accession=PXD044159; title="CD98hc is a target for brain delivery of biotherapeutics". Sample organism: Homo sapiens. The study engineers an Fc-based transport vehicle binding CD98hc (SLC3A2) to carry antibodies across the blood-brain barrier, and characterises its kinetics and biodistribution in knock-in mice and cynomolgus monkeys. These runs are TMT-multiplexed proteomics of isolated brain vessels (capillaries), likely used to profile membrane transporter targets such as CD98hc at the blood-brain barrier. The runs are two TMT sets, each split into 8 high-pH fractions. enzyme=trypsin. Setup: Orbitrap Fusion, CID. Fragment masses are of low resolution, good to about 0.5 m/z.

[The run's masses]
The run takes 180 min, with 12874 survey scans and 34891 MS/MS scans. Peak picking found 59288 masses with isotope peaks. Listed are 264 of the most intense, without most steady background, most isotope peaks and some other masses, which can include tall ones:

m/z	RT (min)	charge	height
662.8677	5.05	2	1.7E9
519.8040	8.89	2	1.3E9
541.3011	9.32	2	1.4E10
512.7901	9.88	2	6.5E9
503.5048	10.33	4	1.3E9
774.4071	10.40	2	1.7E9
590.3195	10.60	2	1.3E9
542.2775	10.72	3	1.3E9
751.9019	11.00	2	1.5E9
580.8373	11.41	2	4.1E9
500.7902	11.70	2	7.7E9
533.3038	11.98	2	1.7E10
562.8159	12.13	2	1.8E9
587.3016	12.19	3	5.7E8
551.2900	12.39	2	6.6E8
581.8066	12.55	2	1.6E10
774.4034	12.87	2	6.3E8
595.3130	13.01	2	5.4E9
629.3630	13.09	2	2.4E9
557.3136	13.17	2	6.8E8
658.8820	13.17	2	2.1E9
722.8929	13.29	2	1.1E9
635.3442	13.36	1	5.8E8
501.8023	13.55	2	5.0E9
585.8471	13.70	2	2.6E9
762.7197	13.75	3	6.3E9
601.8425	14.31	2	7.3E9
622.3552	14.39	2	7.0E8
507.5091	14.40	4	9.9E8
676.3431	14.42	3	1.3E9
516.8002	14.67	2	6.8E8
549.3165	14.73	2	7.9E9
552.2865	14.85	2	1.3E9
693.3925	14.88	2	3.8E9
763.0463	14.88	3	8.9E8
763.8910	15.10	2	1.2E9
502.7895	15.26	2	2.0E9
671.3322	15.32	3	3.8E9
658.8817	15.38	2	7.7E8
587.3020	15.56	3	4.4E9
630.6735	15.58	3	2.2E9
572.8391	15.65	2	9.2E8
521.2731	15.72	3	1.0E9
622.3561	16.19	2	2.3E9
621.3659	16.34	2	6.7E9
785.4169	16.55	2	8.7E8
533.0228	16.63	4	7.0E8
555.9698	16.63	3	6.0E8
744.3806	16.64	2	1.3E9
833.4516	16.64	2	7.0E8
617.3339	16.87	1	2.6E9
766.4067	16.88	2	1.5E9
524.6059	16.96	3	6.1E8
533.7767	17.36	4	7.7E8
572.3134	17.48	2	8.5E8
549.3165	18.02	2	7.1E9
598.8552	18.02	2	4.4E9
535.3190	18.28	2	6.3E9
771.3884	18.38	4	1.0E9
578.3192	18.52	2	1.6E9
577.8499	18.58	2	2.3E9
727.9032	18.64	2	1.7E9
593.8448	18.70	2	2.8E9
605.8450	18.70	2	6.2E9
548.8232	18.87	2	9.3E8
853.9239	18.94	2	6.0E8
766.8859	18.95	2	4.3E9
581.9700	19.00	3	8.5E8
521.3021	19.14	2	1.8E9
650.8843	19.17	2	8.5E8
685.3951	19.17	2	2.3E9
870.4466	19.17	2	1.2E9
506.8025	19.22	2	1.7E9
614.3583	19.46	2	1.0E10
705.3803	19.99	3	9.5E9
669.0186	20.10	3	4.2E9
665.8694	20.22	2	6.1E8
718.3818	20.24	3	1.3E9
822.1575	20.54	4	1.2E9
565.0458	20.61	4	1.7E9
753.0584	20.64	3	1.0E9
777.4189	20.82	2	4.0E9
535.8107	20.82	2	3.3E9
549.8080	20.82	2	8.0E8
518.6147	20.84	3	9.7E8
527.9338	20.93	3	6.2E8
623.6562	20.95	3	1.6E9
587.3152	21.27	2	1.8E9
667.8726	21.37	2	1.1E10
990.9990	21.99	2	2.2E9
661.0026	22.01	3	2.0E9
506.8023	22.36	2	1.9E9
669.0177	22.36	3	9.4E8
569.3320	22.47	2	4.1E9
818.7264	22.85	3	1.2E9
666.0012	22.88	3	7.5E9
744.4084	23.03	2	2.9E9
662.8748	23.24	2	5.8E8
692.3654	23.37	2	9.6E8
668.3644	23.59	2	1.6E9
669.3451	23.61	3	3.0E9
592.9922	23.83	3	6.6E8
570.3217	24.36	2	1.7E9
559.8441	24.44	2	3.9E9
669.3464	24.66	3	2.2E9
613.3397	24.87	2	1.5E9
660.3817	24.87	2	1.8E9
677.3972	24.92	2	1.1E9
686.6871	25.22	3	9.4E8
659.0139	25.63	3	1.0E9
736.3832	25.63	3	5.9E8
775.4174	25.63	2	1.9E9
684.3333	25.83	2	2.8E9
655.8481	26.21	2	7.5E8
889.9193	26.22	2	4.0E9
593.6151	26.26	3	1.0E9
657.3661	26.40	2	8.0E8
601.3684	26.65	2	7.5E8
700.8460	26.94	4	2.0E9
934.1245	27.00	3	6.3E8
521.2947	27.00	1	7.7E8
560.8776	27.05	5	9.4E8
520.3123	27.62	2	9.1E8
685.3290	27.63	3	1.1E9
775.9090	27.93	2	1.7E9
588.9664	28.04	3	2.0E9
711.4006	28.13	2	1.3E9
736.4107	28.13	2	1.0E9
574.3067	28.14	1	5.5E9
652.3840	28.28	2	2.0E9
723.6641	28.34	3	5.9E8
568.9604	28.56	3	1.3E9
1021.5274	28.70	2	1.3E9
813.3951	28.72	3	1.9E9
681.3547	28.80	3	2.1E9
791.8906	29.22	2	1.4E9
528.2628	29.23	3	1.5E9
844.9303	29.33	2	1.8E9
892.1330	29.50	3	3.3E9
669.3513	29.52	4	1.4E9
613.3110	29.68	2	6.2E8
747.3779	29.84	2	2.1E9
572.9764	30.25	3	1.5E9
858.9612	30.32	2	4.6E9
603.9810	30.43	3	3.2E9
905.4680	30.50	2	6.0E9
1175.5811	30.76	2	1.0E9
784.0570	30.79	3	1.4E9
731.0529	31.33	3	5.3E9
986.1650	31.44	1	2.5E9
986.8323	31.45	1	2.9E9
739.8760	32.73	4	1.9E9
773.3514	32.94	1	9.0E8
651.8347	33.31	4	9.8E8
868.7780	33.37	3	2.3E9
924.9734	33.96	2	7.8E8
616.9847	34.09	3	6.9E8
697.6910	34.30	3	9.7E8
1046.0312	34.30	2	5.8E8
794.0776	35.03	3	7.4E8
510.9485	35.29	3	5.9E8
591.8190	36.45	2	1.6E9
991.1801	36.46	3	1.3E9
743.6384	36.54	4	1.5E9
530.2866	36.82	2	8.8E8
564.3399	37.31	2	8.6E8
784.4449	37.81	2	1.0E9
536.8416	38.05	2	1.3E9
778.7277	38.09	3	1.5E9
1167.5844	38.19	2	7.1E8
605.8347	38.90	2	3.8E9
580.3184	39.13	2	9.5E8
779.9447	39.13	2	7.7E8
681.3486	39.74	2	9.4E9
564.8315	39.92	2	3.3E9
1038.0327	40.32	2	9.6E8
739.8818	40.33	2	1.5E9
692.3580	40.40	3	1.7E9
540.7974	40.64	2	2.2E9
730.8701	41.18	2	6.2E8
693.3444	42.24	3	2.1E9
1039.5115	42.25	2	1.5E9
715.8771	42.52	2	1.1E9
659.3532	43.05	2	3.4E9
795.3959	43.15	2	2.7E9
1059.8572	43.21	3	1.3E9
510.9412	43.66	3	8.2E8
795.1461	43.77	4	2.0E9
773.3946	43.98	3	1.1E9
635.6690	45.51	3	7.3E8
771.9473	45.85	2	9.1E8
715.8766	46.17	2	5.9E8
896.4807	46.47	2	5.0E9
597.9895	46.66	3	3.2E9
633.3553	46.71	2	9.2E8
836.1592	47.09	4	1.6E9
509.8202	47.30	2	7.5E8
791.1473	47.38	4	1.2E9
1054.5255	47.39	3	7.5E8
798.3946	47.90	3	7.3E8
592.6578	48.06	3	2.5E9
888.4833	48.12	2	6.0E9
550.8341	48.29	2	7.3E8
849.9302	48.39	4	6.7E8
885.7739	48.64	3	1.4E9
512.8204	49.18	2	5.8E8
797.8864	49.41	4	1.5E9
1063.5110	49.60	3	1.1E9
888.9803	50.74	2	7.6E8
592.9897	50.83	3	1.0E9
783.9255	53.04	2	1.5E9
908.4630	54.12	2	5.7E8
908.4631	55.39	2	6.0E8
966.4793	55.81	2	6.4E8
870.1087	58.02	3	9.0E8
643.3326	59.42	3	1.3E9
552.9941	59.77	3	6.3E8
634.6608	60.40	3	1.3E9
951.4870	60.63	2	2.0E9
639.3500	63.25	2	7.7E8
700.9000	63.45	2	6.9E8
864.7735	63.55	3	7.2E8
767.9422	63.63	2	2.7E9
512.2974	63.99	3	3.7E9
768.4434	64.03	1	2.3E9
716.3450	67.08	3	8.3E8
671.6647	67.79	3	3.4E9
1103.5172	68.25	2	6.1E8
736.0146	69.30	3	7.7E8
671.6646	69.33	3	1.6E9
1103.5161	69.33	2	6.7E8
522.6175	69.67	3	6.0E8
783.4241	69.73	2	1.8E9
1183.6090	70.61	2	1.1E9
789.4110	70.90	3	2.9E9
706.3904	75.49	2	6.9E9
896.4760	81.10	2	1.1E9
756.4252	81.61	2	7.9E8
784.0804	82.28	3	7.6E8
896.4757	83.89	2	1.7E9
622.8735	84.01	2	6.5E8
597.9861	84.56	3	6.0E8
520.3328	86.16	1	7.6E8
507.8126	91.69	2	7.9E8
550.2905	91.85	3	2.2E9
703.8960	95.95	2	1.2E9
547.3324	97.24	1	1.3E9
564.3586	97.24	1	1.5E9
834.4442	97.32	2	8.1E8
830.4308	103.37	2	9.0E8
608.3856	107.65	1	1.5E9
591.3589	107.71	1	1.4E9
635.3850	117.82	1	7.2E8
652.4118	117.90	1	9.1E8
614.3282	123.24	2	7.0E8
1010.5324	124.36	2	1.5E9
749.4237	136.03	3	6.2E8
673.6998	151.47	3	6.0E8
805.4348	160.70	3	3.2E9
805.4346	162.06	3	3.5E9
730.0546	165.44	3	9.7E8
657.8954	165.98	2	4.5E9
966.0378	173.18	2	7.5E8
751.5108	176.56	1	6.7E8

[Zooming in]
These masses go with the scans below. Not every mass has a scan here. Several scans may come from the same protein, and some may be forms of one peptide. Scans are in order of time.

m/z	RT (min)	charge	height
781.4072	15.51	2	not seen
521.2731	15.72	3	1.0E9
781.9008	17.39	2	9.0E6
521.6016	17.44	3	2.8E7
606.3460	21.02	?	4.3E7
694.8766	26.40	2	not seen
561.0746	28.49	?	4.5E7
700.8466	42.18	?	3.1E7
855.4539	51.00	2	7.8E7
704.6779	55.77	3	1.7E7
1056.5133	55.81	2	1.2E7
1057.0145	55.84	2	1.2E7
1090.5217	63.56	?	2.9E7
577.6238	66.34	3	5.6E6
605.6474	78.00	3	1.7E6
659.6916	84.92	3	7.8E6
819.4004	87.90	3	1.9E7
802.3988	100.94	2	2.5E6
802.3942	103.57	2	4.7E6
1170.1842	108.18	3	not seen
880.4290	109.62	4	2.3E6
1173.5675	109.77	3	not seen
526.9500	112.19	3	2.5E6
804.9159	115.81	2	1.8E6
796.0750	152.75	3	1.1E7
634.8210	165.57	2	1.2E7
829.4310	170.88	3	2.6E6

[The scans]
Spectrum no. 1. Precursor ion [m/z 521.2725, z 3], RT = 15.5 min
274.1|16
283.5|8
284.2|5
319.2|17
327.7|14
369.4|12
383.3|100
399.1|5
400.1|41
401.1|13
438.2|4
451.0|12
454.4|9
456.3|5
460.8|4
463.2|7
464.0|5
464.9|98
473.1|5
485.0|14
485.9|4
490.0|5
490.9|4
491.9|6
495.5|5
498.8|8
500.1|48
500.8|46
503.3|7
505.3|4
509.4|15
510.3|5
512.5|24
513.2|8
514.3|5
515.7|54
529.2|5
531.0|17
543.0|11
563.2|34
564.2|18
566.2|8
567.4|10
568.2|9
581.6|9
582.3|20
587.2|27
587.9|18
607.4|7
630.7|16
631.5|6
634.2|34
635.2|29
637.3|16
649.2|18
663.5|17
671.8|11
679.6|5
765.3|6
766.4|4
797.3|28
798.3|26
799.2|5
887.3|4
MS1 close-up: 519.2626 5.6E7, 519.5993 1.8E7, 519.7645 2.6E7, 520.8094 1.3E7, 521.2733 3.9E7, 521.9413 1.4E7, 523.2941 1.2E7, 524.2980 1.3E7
Annotation: b5^2 at 383.3; b6^2 at 464.9; b7^2 at 500.1; y4 at 400.1; y6 at 634.2; y5 at 563.2; y7 at 797.3; b8^2 at 582.3; b4^2 at 319.2; b9^2 at 630.7; b4 at 637.3; y4 13C at 401.1; b3^2 at 283.5; b3 at 566.2; y9^2 at 498.8; y8^2 at 463.2; b5 at 765.3; y7^2 at 399.1; b2 at 438.2
Candidates:
- [TMT6plex]-HAQAQYAYPGAR, 0.99
Protein: Nidogen-2 (NID2, Q14112)

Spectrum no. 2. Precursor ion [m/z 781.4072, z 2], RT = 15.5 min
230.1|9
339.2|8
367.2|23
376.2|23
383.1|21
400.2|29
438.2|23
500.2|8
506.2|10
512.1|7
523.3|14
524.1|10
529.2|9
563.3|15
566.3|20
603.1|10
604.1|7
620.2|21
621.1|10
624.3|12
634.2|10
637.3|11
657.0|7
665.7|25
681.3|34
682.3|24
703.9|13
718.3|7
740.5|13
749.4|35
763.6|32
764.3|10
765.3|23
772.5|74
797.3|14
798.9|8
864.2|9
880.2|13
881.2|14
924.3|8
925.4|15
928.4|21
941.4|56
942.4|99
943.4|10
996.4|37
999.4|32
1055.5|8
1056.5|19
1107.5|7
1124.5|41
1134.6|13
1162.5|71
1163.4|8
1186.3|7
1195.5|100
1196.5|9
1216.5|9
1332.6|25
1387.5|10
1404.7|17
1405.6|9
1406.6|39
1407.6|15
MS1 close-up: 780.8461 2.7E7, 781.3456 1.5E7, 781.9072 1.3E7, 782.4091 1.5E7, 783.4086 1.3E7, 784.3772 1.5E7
Same neutral mass as scan 1, at another charge and at about the same time. Recurring here: that scan's b3, b4, b5, b7^2, y4, y5, y6 and y7.
Annotation: y11 at 1195.5; precursor-18^2 at 772.5; b8 at 1162.5; y10 at 1124.5; y9 at 996.4; b7 at 999.4; y4 at 400.2; b1 at 367.2; b2 at 438.2; b5 at 765.3; b6 at 928.4; y4-17 at 383.1; b3 at 566.3; y5 at 563.3; y8 at 925.4; y7 at 797.3; b4 at 637.3; y6 at 634.2; b11 at 1387.5; y11 13C at 1196.5; a1 at 339.2; b7^2 at 500.2; b8 13C at 1163.4; y10-17 at 1107.5
Candidates:
- [TMT6plex]-HAQAQYAYPGAR, 0.99
Protein: Nidogen-2 (NID2, Q14112)

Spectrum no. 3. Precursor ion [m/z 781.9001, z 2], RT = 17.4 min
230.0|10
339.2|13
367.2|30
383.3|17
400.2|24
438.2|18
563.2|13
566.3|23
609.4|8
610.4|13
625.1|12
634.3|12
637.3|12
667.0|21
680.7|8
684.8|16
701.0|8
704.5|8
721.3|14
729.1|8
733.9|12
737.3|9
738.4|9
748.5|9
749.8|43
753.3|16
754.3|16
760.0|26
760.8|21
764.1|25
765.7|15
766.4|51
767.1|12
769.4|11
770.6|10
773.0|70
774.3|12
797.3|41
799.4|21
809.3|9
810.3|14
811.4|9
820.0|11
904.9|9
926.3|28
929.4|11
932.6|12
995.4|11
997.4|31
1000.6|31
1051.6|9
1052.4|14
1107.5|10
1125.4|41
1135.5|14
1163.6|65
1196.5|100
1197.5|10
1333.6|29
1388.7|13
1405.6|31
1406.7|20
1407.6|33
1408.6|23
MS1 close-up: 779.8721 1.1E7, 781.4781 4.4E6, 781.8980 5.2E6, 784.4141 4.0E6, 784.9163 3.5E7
Against scan 2, this peptide measures about 0.99 Da heavier. Shared peaks include that scan's b1, b2, b3, b4, y4, y6 and y7.
Annotation: y11 at 1196.5; precursor-18^2 at 773.0; b8 at 1163.6; b5 at 766.4; y7 at 797.3; y10 at 1125.4; y9 at 997.4; b7 at 1000.6; b1 at 367.2; y8 at 926.3; y4 at 400.2; b3 at 566.3; b2 at 438.2; a8 at 1135.5; y5 or y10^2 at 563.2; b11 at 1388.7; a1 at 339.2; b4 at 637.3; y6 at 634.3; b6 at 929.4; y11 13C at 1197.5; y10-18 at 1107.5; a5 at 738.4
Candidates:
- [TMT6plex]-HAQAQ[Deamidated]YAYPGAR, 0.99
Protein: Nidogen-2 (NID2, Q14112)

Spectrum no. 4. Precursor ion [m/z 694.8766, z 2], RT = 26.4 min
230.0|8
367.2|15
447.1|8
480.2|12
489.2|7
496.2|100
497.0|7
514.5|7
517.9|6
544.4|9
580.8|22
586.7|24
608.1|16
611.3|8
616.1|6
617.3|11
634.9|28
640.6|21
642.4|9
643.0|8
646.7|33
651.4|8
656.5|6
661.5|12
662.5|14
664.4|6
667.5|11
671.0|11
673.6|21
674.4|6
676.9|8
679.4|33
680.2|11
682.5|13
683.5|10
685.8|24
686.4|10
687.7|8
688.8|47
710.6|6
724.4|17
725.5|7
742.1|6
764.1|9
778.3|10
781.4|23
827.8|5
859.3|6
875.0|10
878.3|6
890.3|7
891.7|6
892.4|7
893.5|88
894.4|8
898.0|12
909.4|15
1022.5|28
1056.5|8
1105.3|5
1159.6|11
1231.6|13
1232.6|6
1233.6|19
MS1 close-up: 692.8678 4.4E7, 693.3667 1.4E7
Annotation: y4 at 496.2; b6 at 893.5; b4 at 679.4; y9 at 1022.5; precursor-18^2 at 685.8; y7 at 781.4; y8 at 909.4; b1 at 367.2; b4-17 at 662.5; b2 at 480.2; b5 at 778.3; a4 at 651.4; y5 at 611.3; b6 13C at 894.4; b7 at 1056.5; y4 13C at 497.0; y8-17 at 892.4
Candidates:
- [TMT6plex]-HLQAVDYASR, 0.99
Protein: Synaptic vesicle glycoprotein 2A (SV2A, Q7L0J3)

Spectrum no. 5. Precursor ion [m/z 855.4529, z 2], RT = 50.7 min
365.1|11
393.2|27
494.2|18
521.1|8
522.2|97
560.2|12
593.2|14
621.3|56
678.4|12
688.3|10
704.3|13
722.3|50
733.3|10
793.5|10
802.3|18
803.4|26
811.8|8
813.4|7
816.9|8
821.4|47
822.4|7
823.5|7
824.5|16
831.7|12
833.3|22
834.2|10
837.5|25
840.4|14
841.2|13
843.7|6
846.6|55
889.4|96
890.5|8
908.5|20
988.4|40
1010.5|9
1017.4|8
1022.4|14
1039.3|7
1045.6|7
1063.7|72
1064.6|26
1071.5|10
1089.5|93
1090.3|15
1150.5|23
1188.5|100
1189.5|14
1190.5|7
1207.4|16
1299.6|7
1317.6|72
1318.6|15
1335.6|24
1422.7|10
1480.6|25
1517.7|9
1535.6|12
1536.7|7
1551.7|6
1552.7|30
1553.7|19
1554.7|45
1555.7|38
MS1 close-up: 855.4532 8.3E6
Annotation: y11 at 1188.5; b2 at 522.2; y8 at 889.4; y10 at 1089.5; y12 at 1317.6; b3 at 621.3; precursor-18^2 at 846.6; b4 at 722.3; b5 at 821.4; y9 at 988.4; b1 at 393.2; b5-18 at 803.4; b10 at 1335.6; b8 at 1150.5; b6 at 908.5; y7 at 802.3; a2 at 494.2; b9 at 1207.4; y10 13C at 1090.3; b7 at 1022.4; a3 at 593.2; b4-18 at 704.3; y5 at 560.2; b12 at 1535.6; a1 at 365.1; y10-18 at 1071.5; b11 at 1422.7; y6 at 688.3; a5 at 793.5; b12-18 at 1517.7; y8 13C at 890.5; b12 13C at 1536.7; y12-18 at 1299.6; b5 13C at 822.4
Candidates:
- [TMT6plex]-YEVTVSNQGQSLR, 0.99
Protein: Integrin alpha-7 (ITGA7, Q13683)

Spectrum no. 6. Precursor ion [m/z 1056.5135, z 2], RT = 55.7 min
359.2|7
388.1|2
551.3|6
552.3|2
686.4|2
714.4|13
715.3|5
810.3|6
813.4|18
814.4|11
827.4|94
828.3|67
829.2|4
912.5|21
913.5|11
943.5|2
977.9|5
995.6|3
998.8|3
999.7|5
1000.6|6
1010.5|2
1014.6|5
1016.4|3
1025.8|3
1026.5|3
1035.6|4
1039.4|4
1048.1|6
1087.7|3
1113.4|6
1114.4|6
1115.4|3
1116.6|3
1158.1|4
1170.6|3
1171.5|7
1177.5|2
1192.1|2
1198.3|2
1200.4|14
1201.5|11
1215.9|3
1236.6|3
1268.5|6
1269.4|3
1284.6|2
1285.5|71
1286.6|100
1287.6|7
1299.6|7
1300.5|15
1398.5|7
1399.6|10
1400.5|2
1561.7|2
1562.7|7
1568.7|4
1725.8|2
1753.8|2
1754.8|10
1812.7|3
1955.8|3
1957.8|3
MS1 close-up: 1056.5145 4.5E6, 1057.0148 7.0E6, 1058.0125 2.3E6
Annotation: y8 at 827.4; b10 at 1285.5; b6 at 912.5; b5 at 813.4; y12 at 1200.4; b4 at 714.4; b6 13C at 913.5; y12 13C at 1201.5; b5 13C at 814.4; y14 at 1398.5; y3 at 359.2; y13 at 1299.6; b10-17 at 1268.5; y8-17 at 810.3; y11 at 1113.4; b3 at 551.3; b4 13C at 715.3; b9 at 1170.6; b10-17 13C at 1269.4; b2 at 388.1; b3 13C at 552.3; a15 at 1725.8; b15 at 1753.8; y15 at 1561.7; a4 at 686.4
Candidates:
- [TMT6plex]-ASYYVVSGNDPANGEPSR, 0.99
Protein: Microtubule-associated protein 1A (MAP1A, P78559)

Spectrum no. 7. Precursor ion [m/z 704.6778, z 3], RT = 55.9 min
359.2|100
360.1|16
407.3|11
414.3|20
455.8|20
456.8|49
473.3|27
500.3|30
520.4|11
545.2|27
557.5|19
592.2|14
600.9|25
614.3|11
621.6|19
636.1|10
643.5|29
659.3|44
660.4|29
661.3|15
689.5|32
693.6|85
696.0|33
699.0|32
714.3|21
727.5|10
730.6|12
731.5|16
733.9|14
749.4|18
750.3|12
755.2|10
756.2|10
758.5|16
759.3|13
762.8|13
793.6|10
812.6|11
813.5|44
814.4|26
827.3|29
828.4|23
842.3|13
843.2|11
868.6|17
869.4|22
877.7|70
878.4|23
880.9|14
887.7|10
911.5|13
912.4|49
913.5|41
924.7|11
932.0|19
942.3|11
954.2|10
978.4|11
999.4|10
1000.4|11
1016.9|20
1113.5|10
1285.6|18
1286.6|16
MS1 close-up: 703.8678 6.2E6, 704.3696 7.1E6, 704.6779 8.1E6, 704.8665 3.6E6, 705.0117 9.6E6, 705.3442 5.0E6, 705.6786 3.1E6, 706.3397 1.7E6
The same neutral mass as scan 6, in a different charge state and at about the same time. Recurring here: that scan's b4, b6, b10, y3, y8 and y11.
Annotation: y3 at 359.2; b15^2 at 877.7; b6^2 at 456.8; b6 at 912.4; y6 at 659.3; precursor-18^3 at 699.0; b10^2 at 643.5; y8 at 827.3; y5 at 545.2; y12^2 at 600.9; b4 at 714.3; y8^2 at 414.3; y11^2 at 557.5; b10 at 1285.6; y3 13C at 360.1; b10 13C at 1286.6; b7 at 999.4; b12^2 at 727.5; y11 at 1113.5
Candidates:
- [TMT6plex]-ASYYVVSGNDPANGEPSR, 0.99
Protein: Microtubule-associated protein 1A (MAP1A, P78559)

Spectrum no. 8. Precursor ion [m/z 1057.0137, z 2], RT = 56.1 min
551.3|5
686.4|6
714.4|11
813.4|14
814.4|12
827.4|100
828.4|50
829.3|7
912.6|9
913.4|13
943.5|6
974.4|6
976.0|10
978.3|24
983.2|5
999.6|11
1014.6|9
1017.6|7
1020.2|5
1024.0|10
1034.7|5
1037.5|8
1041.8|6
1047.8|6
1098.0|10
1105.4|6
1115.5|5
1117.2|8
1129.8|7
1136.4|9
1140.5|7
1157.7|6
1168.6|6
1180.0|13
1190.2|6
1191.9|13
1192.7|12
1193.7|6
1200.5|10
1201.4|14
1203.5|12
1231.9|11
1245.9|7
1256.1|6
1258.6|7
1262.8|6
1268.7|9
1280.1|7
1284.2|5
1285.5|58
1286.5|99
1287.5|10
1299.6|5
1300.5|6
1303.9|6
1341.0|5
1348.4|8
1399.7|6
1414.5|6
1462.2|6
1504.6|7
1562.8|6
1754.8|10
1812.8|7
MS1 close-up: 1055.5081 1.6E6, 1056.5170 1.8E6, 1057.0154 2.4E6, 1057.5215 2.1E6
Compared with scan 6, this peptide measures about 1.00 Da heavier. Recurring here: scan 6's b3, b4, b5, b6 and b10.
Annotation: b10 at 1285.5; y8 at 828.4; y12 at 1201.4; b5 at 813.4; b4 at 714.4; b7 at 999.6; b15 at 1754.8; b6 at 912.6; y8 13C at 829.3; y17 at 1812.8; y14 at 1399.7; y9 at 943.5; y15 at 1562.8; a4 at 686.4; y13 at 1300.5; b3 at 551.3
Candidates:
- [TMT6plex]-ASYYVVSGNDPAN[Deamidated]GEPSR, 0.65
Protein: Microtubule-associated protein 1A (MAP1A, P78559), if the peptide is right

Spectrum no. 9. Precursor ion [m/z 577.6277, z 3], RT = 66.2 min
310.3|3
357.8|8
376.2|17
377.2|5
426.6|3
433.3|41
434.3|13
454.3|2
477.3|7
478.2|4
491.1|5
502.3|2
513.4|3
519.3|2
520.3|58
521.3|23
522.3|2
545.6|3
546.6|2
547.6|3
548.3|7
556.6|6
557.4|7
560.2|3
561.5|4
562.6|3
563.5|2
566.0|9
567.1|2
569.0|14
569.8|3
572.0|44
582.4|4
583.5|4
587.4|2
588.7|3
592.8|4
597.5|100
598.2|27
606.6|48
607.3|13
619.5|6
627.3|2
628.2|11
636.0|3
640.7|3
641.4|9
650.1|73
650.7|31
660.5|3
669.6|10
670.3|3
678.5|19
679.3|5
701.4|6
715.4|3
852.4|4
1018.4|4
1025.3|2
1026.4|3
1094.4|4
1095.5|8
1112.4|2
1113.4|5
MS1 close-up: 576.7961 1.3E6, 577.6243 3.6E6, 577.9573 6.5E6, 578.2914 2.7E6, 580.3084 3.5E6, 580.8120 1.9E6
Annotation: b10-18^2 at 597.5; b11^2 at 650.1; y3 at 520.3; b10^2 at 606.6; precursor-18^3 at 572.0; y2 at 433.3; y3 13C at 521.3; b12^2 at 678.5; y1 at 376.2; y2 13C at 434.3; b12-18^2 at 669.6; y4 at 619.5; y1 13C at 377.2; b8^2 at 513.4; b9 at 1112.4; y3-18 at 502.3; b8 at 1025.3
Candidates:
- HYLFYDGESVSGK[TMT6plex], 0.95
Protein: Vacuolar protein sorting-associated protein 26A (VPS26A, O75436)

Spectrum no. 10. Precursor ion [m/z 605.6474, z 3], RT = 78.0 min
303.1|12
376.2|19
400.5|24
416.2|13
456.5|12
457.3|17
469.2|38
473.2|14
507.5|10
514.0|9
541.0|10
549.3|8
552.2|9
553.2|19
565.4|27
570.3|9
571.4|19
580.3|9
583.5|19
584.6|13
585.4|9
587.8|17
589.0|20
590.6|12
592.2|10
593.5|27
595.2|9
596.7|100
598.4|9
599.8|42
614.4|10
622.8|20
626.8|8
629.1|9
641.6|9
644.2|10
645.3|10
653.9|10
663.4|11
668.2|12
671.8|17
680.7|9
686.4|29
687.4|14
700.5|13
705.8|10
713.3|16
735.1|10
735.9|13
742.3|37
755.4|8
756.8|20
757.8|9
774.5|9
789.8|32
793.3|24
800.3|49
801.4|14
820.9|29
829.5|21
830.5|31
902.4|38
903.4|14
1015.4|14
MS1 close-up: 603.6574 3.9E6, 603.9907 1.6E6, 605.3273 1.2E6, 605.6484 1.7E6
Annotation: y6 at 800.3; precursor-18^3 at 599.8; b6 at 902.4; b4 at 686.4; b12^2 at 820.9; y9^2 at 565.4; y10^2 or b9-18^2 at 622.8; b11^2 at 756.8; b3 at 571.4; y4 at 553.2; y7^2 at 457.3; y5 at 713.3; b6 13C at 903.4; y6 13C at 801.4; b7 at 1015.4; b4 13C at 687.4; b10^2 at 700.5; y3 at 416.2; y2 at 303.1; b5-18 at 755.4
Candidates:
- [TMT6plex]-LLDDSEISC[Carbamidomethyl]HIQR, 0.99
Protein: FERM domain-containing protein 3 (FRMD3, A2A2Y4)

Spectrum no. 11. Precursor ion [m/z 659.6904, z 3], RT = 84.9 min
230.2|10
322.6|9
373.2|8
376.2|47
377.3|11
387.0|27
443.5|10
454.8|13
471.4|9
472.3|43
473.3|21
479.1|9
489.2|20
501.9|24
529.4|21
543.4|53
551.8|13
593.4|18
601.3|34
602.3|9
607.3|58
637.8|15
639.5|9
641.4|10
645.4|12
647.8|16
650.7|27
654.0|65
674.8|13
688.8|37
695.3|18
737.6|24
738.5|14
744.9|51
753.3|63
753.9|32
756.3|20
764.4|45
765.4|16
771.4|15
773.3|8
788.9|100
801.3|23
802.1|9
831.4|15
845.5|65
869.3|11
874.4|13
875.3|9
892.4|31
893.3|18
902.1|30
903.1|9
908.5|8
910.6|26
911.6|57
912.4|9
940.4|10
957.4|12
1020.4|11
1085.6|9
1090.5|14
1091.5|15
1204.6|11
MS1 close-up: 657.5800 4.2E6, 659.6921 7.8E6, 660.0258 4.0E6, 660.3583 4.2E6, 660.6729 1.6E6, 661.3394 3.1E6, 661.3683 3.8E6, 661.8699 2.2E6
Annotation: b11^2 at 788.9; precursor-18^3 at 654.0; b12^2 at 845.5; b10^2 at 753.3; b8^2 at 607.3; b7^2 at 543.4; y6 at 764.4; y4 at 472.3; b9^2 at 688.8; y5 at 601.3; y7 at 892.4; b13^2 at 902.1; b4-17 at 756.3; y7 13C at 893.3; y6 13C at 765.4; y9 at 1091.5; b6 at 957.4; y8 at 1020.4; y10 at 1204.6; b6-17 at 940.4; y5 13C at 602.3; b6^2 at 479.1; b7 at 1085.6; b3^2 at 322.6; b4 at 773.3
Candidates:
- [TMT6plex]-EREELAQQYEAILR, 0.99
Protein: Synaptic vesicle glycoprotein 2A (SV2A, Q7L0J3)

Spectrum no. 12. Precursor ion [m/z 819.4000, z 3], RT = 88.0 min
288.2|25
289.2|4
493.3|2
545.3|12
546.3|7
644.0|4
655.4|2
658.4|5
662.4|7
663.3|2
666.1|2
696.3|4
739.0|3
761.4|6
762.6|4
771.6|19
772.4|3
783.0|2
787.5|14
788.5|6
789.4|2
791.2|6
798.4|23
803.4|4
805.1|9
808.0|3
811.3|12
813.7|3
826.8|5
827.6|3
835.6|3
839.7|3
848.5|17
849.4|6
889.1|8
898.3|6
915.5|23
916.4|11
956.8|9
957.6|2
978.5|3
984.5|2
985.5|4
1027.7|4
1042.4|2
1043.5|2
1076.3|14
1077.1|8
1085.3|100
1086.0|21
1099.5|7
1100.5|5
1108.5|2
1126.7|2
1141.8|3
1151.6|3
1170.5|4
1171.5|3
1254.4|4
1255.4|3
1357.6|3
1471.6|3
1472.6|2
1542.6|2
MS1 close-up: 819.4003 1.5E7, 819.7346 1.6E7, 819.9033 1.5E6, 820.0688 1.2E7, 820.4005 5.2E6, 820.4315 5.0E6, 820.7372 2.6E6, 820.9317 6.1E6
Annotation: b18^2 at 1085.3; y2 at 288.2; b6 at 915.5; y14^2 at 771.6; y7 or b14^2 at 848.5; b5 at 787.5; b18-18^2 or b18-17^2 at 1076.3; b3 at 545.3; b6 13C at 916.4; b13^2 at 805.1; y17^2 at 956.8; y5 at 662.4; y10 at 1099.5; b5 13C at 788.5; y6 at 761.4; y10 13C at 1100.5; b4 at 658.4; y8 at 985.5; b17^2 at 1027.7; y11 at 1170.5; y11 13C at 1171.5; b12 at 1471.6; b19^2 at 1141.8; b10 at 1357.6; y15^2 at 835.6; y9 at 1042.4; b8 at 1126.7; b8-18 at 1108.5; y5 13C at 663.3; b12 13C at 1472.6
Candidates:
- [TMT6plex]-SIDLEQPNC[Carbamidomethyl]AGGHSVC[Carbamidomethyl]VDLR, 0.99
Protein: Integrin alpha-7 (ITGA7, Q13683)

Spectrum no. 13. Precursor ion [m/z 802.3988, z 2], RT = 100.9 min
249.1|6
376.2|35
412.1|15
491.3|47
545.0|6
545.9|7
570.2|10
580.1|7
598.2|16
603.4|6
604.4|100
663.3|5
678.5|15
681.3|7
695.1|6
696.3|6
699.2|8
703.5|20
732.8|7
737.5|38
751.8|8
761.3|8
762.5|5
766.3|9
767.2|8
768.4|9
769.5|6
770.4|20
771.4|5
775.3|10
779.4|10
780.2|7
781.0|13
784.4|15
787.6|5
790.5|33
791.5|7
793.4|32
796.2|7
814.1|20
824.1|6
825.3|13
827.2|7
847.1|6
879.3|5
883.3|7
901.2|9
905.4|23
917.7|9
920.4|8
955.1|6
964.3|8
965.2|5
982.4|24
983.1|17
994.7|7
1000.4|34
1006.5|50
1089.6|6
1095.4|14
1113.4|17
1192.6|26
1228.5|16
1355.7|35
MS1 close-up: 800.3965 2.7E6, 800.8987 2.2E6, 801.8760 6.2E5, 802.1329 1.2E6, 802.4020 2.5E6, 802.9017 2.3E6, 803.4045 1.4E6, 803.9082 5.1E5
Annotation: y3 at 604.4; y7 at 1006.5; y2 at 491.3; y1 at 376.2; y9 at 1355.7; b8 at 1000.4; y5 at 790.5; precursor-18^2 at 793.4; y8 at 1192.6; b8-18 at 982.4; y6 at 905.4; y4 at 703.5; b9 at 1113.4; b10 at 1228.5; b4 at 598.2; y9^2 at 678.5; b3 at 412.1; b9-18 at 1095.4; a4 at 570.2; b7 at 901.2; y10^2 at 751.8; b5 at 699.2; b6-18 at 796.2; b5-18 at 681.3; b4-18 at 580.1; y5 13C at 791.5; b7-18 at 883.3; b2 at 249.1
Candidates:
- TM[Oxidation]YWTDSVLDK[TMT6plex], 0.99
Protein: Nidogen-2 (NID2, Q14112)

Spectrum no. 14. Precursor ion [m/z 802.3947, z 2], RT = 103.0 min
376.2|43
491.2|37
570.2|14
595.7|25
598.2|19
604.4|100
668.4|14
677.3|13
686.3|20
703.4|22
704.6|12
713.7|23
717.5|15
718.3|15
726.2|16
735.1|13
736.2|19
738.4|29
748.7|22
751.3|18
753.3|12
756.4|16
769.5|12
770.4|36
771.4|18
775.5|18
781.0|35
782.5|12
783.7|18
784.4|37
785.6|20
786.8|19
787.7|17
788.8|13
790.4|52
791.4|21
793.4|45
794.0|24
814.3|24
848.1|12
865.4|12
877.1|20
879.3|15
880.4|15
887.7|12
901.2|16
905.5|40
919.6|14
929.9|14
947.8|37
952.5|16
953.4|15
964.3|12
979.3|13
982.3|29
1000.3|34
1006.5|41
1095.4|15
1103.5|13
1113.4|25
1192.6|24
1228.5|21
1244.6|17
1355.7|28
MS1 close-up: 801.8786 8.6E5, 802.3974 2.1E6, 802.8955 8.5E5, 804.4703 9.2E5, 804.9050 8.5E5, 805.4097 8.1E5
The same precursor as scan 13, but 2 min later. Recurring here: that scan's y2, y3, y4, y5, y6, y7, y8 and y9.
Annotation: y3 at 604.4; y5 at 790.4; precursor-18^2 at 793.4; y1 at 376.2; y7 at 1006.5; y6 at 905.5; y2 at 491.2; b8 at 1000.3; b8-18 at 982.3; y9 at 1355.7; b9 at 1113.4; b6 at 814.3; y8 at 1192.6; y4 at 703.4; b10 at 1228.5; y5 13C at 791.4; b4 at 598.2; b7 at 901.2; b9-18 at 1095.4; a4 at 570.2; y4 13C at 704.6
Candidates:
- TM[Oxidation]YWTDSVLDK[TMT6plex], 0.99
Protein: Nidogen-2 (NID2, Q14112)

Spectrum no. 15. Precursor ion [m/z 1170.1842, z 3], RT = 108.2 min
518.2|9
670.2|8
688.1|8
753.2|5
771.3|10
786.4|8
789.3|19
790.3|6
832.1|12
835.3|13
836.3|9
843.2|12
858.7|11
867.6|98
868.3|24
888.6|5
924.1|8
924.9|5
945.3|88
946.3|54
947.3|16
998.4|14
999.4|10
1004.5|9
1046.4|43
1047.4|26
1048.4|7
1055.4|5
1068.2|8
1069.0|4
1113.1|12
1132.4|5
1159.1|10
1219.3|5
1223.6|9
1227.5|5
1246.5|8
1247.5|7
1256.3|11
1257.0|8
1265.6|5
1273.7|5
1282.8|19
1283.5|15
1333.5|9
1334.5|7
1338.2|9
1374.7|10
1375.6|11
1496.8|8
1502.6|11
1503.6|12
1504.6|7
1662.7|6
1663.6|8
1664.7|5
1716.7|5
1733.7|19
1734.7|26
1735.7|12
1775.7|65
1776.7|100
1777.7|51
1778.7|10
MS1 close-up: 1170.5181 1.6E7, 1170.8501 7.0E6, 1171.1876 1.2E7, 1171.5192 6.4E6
Annotation: y15^2 at 867.6; y7 at 945.3; b13 at 1775.7; y7 13C at 946.3; y8 at 1046.4; y8 13C at 1047.4; b21^2 at 1282.8; y15 at 1733.7; b6 at 998.4; b5 at 835.3; y13-18 at 1503.6; y22^2 at 1256.3; b11 at 1502.6; b10 13C at 1375.6; b10 at 1374.7; b6 13C at 999.4; y11 at 1333.5; b2 at 518.2; y16^2 at 924.1; y10 at 1246.5; b12 13C at 1663.6; y18^2 at 1068.2; y5-18 at 670.2; y11 13C at 1334.5; y10 13C at 1247.5; b12 at 1662.7; y15-17 at 1716.7; b7 at 1055.4; b21-18^2 at 1273.7
Candidates:
- [TMT6plex]-C[Carbamidomethyl]QPGYYGDGFQC[Carbamidomethyl]IPDSTSSLTPC[Carbamidomethyl]EQQQR, 0.99
Protein: Nidogen-2 (NID2, Q14112)

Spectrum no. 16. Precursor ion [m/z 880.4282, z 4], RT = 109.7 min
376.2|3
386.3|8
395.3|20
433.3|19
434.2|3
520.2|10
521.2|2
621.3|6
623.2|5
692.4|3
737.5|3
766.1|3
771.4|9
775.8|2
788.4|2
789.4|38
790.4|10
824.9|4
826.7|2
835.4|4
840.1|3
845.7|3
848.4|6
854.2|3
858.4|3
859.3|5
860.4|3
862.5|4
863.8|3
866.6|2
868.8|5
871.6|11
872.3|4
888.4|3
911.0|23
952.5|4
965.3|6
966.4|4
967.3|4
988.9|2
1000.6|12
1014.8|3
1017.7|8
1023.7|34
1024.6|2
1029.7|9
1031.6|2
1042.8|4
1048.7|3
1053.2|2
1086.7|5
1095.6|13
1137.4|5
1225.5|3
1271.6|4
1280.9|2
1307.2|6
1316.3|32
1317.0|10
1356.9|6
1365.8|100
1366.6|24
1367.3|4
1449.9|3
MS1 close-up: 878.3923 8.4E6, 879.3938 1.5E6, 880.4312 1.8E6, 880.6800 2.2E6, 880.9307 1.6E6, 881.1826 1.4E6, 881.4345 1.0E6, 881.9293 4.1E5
Annotation: b27^2 at 1365.8; y6 at 789.4; y19^2 at 1023.7; b26^2 at 1316.3; y6^2 at 395.3; y2 at 433.3; b21^2 at 1095.6; y7-17 at 871.6; y3 at 520.2; y6 13C at 790.4; y6-18 at 771.4; y4 at 621.3; b8 at 965.3; b18^2 at 952.5; b8 13C at 966.4; y1 at 376.2; y5 at 692.4; y2 13C at 434.2; y3 13C at 521.2; b20^2 at 1031.6
Candidates:
- FHTSTYDLPGPEGAGPFEASQPADSAVPATSGK[TMT6plex], 0.99
Protein: Microtubule-associated protein 1A (MAP1A, P78559)

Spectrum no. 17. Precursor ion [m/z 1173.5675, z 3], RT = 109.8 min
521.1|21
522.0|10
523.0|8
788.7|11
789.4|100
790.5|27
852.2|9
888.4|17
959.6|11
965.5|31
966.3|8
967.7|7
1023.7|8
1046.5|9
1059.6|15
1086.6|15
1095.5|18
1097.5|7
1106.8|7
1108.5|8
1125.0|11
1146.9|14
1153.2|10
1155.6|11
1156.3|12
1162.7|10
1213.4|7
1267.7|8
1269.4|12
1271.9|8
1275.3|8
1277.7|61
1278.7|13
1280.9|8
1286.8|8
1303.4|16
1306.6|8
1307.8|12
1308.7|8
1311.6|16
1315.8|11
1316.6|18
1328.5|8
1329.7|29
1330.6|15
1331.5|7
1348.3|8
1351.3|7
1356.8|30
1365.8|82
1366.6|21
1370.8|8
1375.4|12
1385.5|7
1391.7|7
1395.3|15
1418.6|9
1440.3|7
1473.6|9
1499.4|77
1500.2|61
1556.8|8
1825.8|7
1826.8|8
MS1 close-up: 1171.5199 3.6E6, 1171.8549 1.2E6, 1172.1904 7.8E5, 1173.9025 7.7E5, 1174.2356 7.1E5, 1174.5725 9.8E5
Same neutral mass as scan 16, in a different charge state and at about the same time. The peaks in common include that scan's b8, b21^2, b27^2, y6 and y19^2.
Annotation: y6 at 789.4; b27^2 at 1365.8; y25^2 at 1277.7; b8 at 965.5; b27-18^2 at 1356.8; y12 at 1329.7; y6 13C at 790.5; b21^2 at 1095.5; y7 or b17^2 at 888.4; b21-18^2 at 1086.6; y12 13C at 1330.6; y8 at 959.6; b7 at 852.2; y9 at 1046.5; b14 at 1473.6; y19^2 at 1023.7; b25^2 at 1280.9; b8 13C at 966.3; y27^2 at 1391.7
Candidates:
- FHTSTYDLPGPEGAGPFEASQPADSAVPATSGK[TMT6plex], 0.90
Protein: Microtubule-associated protein 1A (MAP1A, P78559)

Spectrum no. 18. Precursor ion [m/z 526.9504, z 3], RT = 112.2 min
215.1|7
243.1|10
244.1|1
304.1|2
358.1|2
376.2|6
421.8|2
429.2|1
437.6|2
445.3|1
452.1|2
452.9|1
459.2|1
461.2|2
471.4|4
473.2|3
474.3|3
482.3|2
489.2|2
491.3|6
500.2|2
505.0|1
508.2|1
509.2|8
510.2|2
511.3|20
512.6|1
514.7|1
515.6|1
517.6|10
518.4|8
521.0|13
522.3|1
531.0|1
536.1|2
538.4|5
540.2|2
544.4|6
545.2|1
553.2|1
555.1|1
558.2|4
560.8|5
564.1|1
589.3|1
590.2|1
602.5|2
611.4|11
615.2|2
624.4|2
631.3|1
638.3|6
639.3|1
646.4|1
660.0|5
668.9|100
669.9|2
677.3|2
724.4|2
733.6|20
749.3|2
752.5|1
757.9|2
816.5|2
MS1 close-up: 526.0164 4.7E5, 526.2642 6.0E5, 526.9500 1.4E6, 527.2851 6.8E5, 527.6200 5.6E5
Annotation: y9^2 at 668.9; y10^2 at 733.6; y6^2 at 511.3; precursor-18^3 at 521.0; y8^2 at 611.4; b2 at 243.1; a2 at 215.1; y1 at 376.2; y3 at 638.3; y2 at 491.3; y7^2 at 560.8; b5 at 558.2; b8^2 at 471.4; y2-17 at 474.3; y2-18 at 473.2; y10-18^2 at 724.4; y3 13C at 639.3
Candidates:
- IEDTVFHVFDK[TMT6plex], 0.99
Protein: Exosome complex exonuclease RRP44 (DIS3, Q9Y2L1)

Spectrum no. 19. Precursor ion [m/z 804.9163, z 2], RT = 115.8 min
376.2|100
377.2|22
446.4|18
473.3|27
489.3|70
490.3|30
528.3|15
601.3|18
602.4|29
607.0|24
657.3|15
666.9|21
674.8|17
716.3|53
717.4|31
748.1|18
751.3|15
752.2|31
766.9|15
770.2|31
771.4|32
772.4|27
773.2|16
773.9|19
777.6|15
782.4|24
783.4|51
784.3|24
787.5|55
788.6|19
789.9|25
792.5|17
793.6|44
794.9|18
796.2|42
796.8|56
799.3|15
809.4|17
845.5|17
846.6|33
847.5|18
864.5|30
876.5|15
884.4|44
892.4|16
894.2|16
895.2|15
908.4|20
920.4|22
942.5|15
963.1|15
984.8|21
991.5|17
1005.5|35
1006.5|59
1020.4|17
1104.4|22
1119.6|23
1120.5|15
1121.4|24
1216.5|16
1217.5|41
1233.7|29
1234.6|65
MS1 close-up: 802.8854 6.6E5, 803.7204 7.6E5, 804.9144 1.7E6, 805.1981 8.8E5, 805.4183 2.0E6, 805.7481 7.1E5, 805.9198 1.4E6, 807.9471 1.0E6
Annotation: y1 at 376.2; y2 at 489.3; precursor-17^2 at 796.8; y4 at 716.3; precursor-18^2 at 796.2; y6 at 1005.5; y4 13C at 717.4; y2 13C at 490.3; y8 at 1233.7; y3 at 602.4; y1 13C at 377.2; y10^2 at 748.1; y5 at 845.5; b10-17 at 1216.5
Candidates:
- NFNDLC[Carbamidomethyl]ENLLK[TMT6plex], 0.99
Protein: C2 domain-containing protein 5 (C2CD5, Q86YS7)

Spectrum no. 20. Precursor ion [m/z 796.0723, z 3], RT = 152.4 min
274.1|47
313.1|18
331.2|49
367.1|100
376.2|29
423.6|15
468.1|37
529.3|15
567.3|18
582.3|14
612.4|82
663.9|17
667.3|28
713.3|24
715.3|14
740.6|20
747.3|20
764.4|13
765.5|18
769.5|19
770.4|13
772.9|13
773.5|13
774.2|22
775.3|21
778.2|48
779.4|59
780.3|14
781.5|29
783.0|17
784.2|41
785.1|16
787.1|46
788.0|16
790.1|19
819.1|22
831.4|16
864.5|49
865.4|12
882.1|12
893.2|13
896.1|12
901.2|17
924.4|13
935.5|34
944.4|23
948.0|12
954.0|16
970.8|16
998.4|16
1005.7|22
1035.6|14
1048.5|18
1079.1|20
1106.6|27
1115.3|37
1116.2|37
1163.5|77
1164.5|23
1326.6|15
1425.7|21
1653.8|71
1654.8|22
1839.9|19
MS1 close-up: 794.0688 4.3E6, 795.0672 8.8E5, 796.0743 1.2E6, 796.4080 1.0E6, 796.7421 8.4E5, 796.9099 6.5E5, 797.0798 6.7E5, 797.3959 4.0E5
Annotation: y6^2 at 367.1; y10^2 at 612.4; b9 at 1163.5; b13 at 1653.8; y2 at 331.2; b6 at 864.5; y4^2 at 274.1; b7 at 935.5; b18^2 at 1106.6; b11^2 at 713.3; b9 13C at 1164.5; y8-17 at 944.4; b13 13C at 1654.8; b11 at 1425.7; b5-18 at 747.3; precursor-18^3 at 790.1; b15 at 1839.9; b3 at 567.3; y2-18 at 313.1; b8 at 1048.5; b10^2 at 663.9; y7-17 at 831.4; y17^2 at 954.0; y4-18 at 529.3; b10 at 1326.6; y18^2 at 1035.6; y6-18 at 715.3; b9^2 at 582.3; b6 13C at 865.4
Candidates:
- [TMT6plex]-SYSPTVALDYVLDADTDRR, 0.99
Protein: Integrin alpha-7 (ITGA7, Q13683)

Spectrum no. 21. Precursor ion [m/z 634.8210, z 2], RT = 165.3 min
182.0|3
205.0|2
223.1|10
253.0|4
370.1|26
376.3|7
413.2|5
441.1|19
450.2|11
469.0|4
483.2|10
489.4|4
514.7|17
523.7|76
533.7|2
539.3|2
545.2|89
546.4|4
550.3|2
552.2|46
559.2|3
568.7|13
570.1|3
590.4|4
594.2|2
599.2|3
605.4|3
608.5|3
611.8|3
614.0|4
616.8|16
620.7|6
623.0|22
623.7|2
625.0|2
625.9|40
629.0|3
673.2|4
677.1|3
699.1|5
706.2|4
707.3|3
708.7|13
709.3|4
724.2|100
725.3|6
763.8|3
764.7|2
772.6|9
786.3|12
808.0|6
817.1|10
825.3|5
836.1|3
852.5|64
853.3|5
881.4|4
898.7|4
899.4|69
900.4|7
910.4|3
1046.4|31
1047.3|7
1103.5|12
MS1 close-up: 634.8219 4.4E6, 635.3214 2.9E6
Annotation: y7 at 724.2; b3 at 545.2; b7 at 899.4; precursor-18^2 at 625.9; b8 at 1046.4; y3 at 370.1; b6 at 786.3; b9 at 1103.5; y2 at 223.1; y4 at 483.2; b7 13C at 900.4; b8 13C at 1047.3; y7 13C at 725.3; b7-18 at 881.4; b3 13C at 546.4; y7-18 at 706.2; y9 at 910.4; y5 at 570.1; y2-18 at 205.0
Candidates:
- [TMT6plex]-EGEPGSLFGF, 0.99
Protein: Integrin alpha-7 (ITGA7, Q13683)

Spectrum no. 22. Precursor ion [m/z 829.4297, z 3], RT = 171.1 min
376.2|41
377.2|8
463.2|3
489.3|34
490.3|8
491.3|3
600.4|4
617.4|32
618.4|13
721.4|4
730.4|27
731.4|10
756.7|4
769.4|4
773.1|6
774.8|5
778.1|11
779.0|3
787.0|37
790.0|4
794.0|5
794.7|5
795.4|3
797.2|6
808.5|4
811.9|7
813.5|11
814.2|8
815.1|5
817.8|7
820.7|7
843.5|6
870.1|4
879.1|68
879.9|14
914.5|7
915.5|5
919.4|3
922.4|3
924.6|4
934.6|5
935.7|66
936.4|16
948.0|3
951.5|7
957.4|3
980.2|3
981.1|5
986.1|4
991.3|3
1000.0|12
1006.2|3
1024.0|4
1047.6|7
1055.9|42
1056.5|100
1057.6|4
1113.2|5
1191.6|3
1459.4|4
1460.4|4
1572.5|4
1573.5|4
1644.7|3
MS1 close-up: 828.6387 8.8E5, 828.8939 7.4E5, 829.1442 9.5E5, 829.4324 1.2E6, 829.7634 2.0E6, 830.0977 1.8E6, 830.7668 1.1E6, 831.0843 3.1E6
Annotation: b13^2 at 879.1; b14^2 at 935.7; b16^2 at 1055.9; y1 at 376.2; b11^2 at 787.0; y2 at 489.3; y3 at 617.4; y4 at 730.4; y3 13C at 618.4; b15^2 at 1000.0; b11-18^2 or b11-17^2 at 778.1; b12-18^2 at 813.5; y4 13C at 731.4; y2 13C at 490.3; y1 13C at 377.2; y6 at 914.5; y5 at 843.5; y6 13C at 915.5; b11 13C at 1573.5; b10 at 1459.4; b10 13C at 1460.4; b11 at 1572.5; y3-17 at 600.4
Candidates:
- [TMT6plex]-EFDDDTYDNDIALLQLK[TMT6plex], 0.99
Protein: Tissue-type plasminogen activator (PLAT, P00750)

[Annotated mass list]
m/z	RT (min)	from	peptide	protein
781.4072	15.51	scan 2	[TMT6plex]-HAQAQYAYPGAR	NID2
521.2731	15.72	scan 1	[TMT6plex]-HAQAQYAYPGAR	NID2
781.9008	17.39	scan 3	[TMT6plex]-HAQAQ[Deamidated]YAYPGAR	NID2
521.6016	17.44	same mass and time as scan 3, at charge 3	[TMT6plex]-HAQAQ[Deamidated]YAYPGAR	NID2
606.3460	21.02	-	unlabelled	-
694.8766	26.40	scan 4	[TMT6plex]-HLQAVDYASR	SV2A
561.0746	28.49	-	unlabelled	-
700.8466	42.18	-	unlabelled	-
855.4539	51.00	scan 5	[TMT6plex]-YEVTVSNQGQSLR	ITGA7
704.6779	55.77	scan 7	[TMT6plex]-ASYYVVSGNDPANGEPSR	MAP1A
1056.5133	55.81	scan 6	[TMT6plex]-ASYYVVSGNDPANGEPSR	MAP1A
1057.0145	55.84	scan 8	[TMT6plex]-ASYYVVSGNDPAN[Deamidated]GEPSR (uncertain)	MAP1A, if the peptide is right
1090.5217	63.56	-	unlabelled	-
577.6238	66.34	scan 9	HYLFYDGESVSGK[TMT6plex]	VPS26A
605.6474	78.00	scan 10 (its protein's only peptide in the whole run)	[TMT6plex]-LLDDSEISC[Carbamidomethyl]HIQR	FRMD3 (rests on one peptide)
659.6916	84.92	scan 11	[TMT6plex]-EREELAQQYEAILR	SV2A
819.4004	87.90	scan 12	[TMT6plex]-SIDLEQPNC[Carbamidomethyl]AGGHSVC[Carbamidomethyl]VDLR	ITGA7
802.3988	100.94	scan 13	TM[Oxidation]YWTDSVLDK[TMT6plex]	NID2
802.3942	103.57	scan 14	TM[Oxidation]YWTDSVLDK[TMT6plex]	NID2
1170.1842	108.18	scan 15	[TMT6plex]-C[Carbamidomethyl]QPGYYGDGFQC[Carbamidomethyl]IPDSTSSLTPC[Carbamidomethyl]EQQQR	NID2
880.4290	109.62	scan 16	FHTSTYDLPGPEGAGPFEASQPADSAVPATSGK[TMT6plex]	MAP1A
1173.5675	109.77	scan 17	FHTSTYDLPGPEGAGPFEASQPADSAVPATSGK[TMT6plex]	MAP1A
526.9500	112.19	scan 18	IEDTVFHVFDK[TMT6plex]	DIS3
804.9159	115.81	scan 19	NFNDLC[Carbamidomethyl]ENLLK[TMT6plex]	C2CD5
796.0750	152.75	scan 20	[TMT6plex]-SYSPTVALDYVLDADTDRR	ITGA7
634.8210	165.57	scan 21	[TMT6plex]-EGEPGSLFGF	ITGA7
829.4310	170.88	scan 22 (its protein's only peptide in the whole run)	[TMT6plex]-EFDDDTYDNDIALLQLK[TMT6plex]	PLAT (rests on one peptide)

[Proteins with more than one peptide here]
- Scans 1, 2, 3, 13, 14 and 15: 3 peptides of Nidogen-2 (NID2, Q14112). These scans cover residues 918-957 and 1199-1209 of its 1375 residues.
- Scans 4 and 11: 2 peptides of Synaptic vesicle glycoprotein 2A (SV2A, Q7L0J3). These scans cover residues 144-157 and 474-483 of its 742 residues.
- Scans 5, 12, 20 and 21: 4 peptides of Integrin alpha-7 (ITGA7, Q13683). These scans cover residues 45-54, 531-550, 561-579 and 886-898 of its 1181 residues.
- Scans 6, 7, 16 and 17: 2 peptides of Microtubule-associated protein 1A (MAP1A, P78559). These scans cover residues 768-800 and 2717-2734 of its 2803 residues. Scan 8 may belong here too.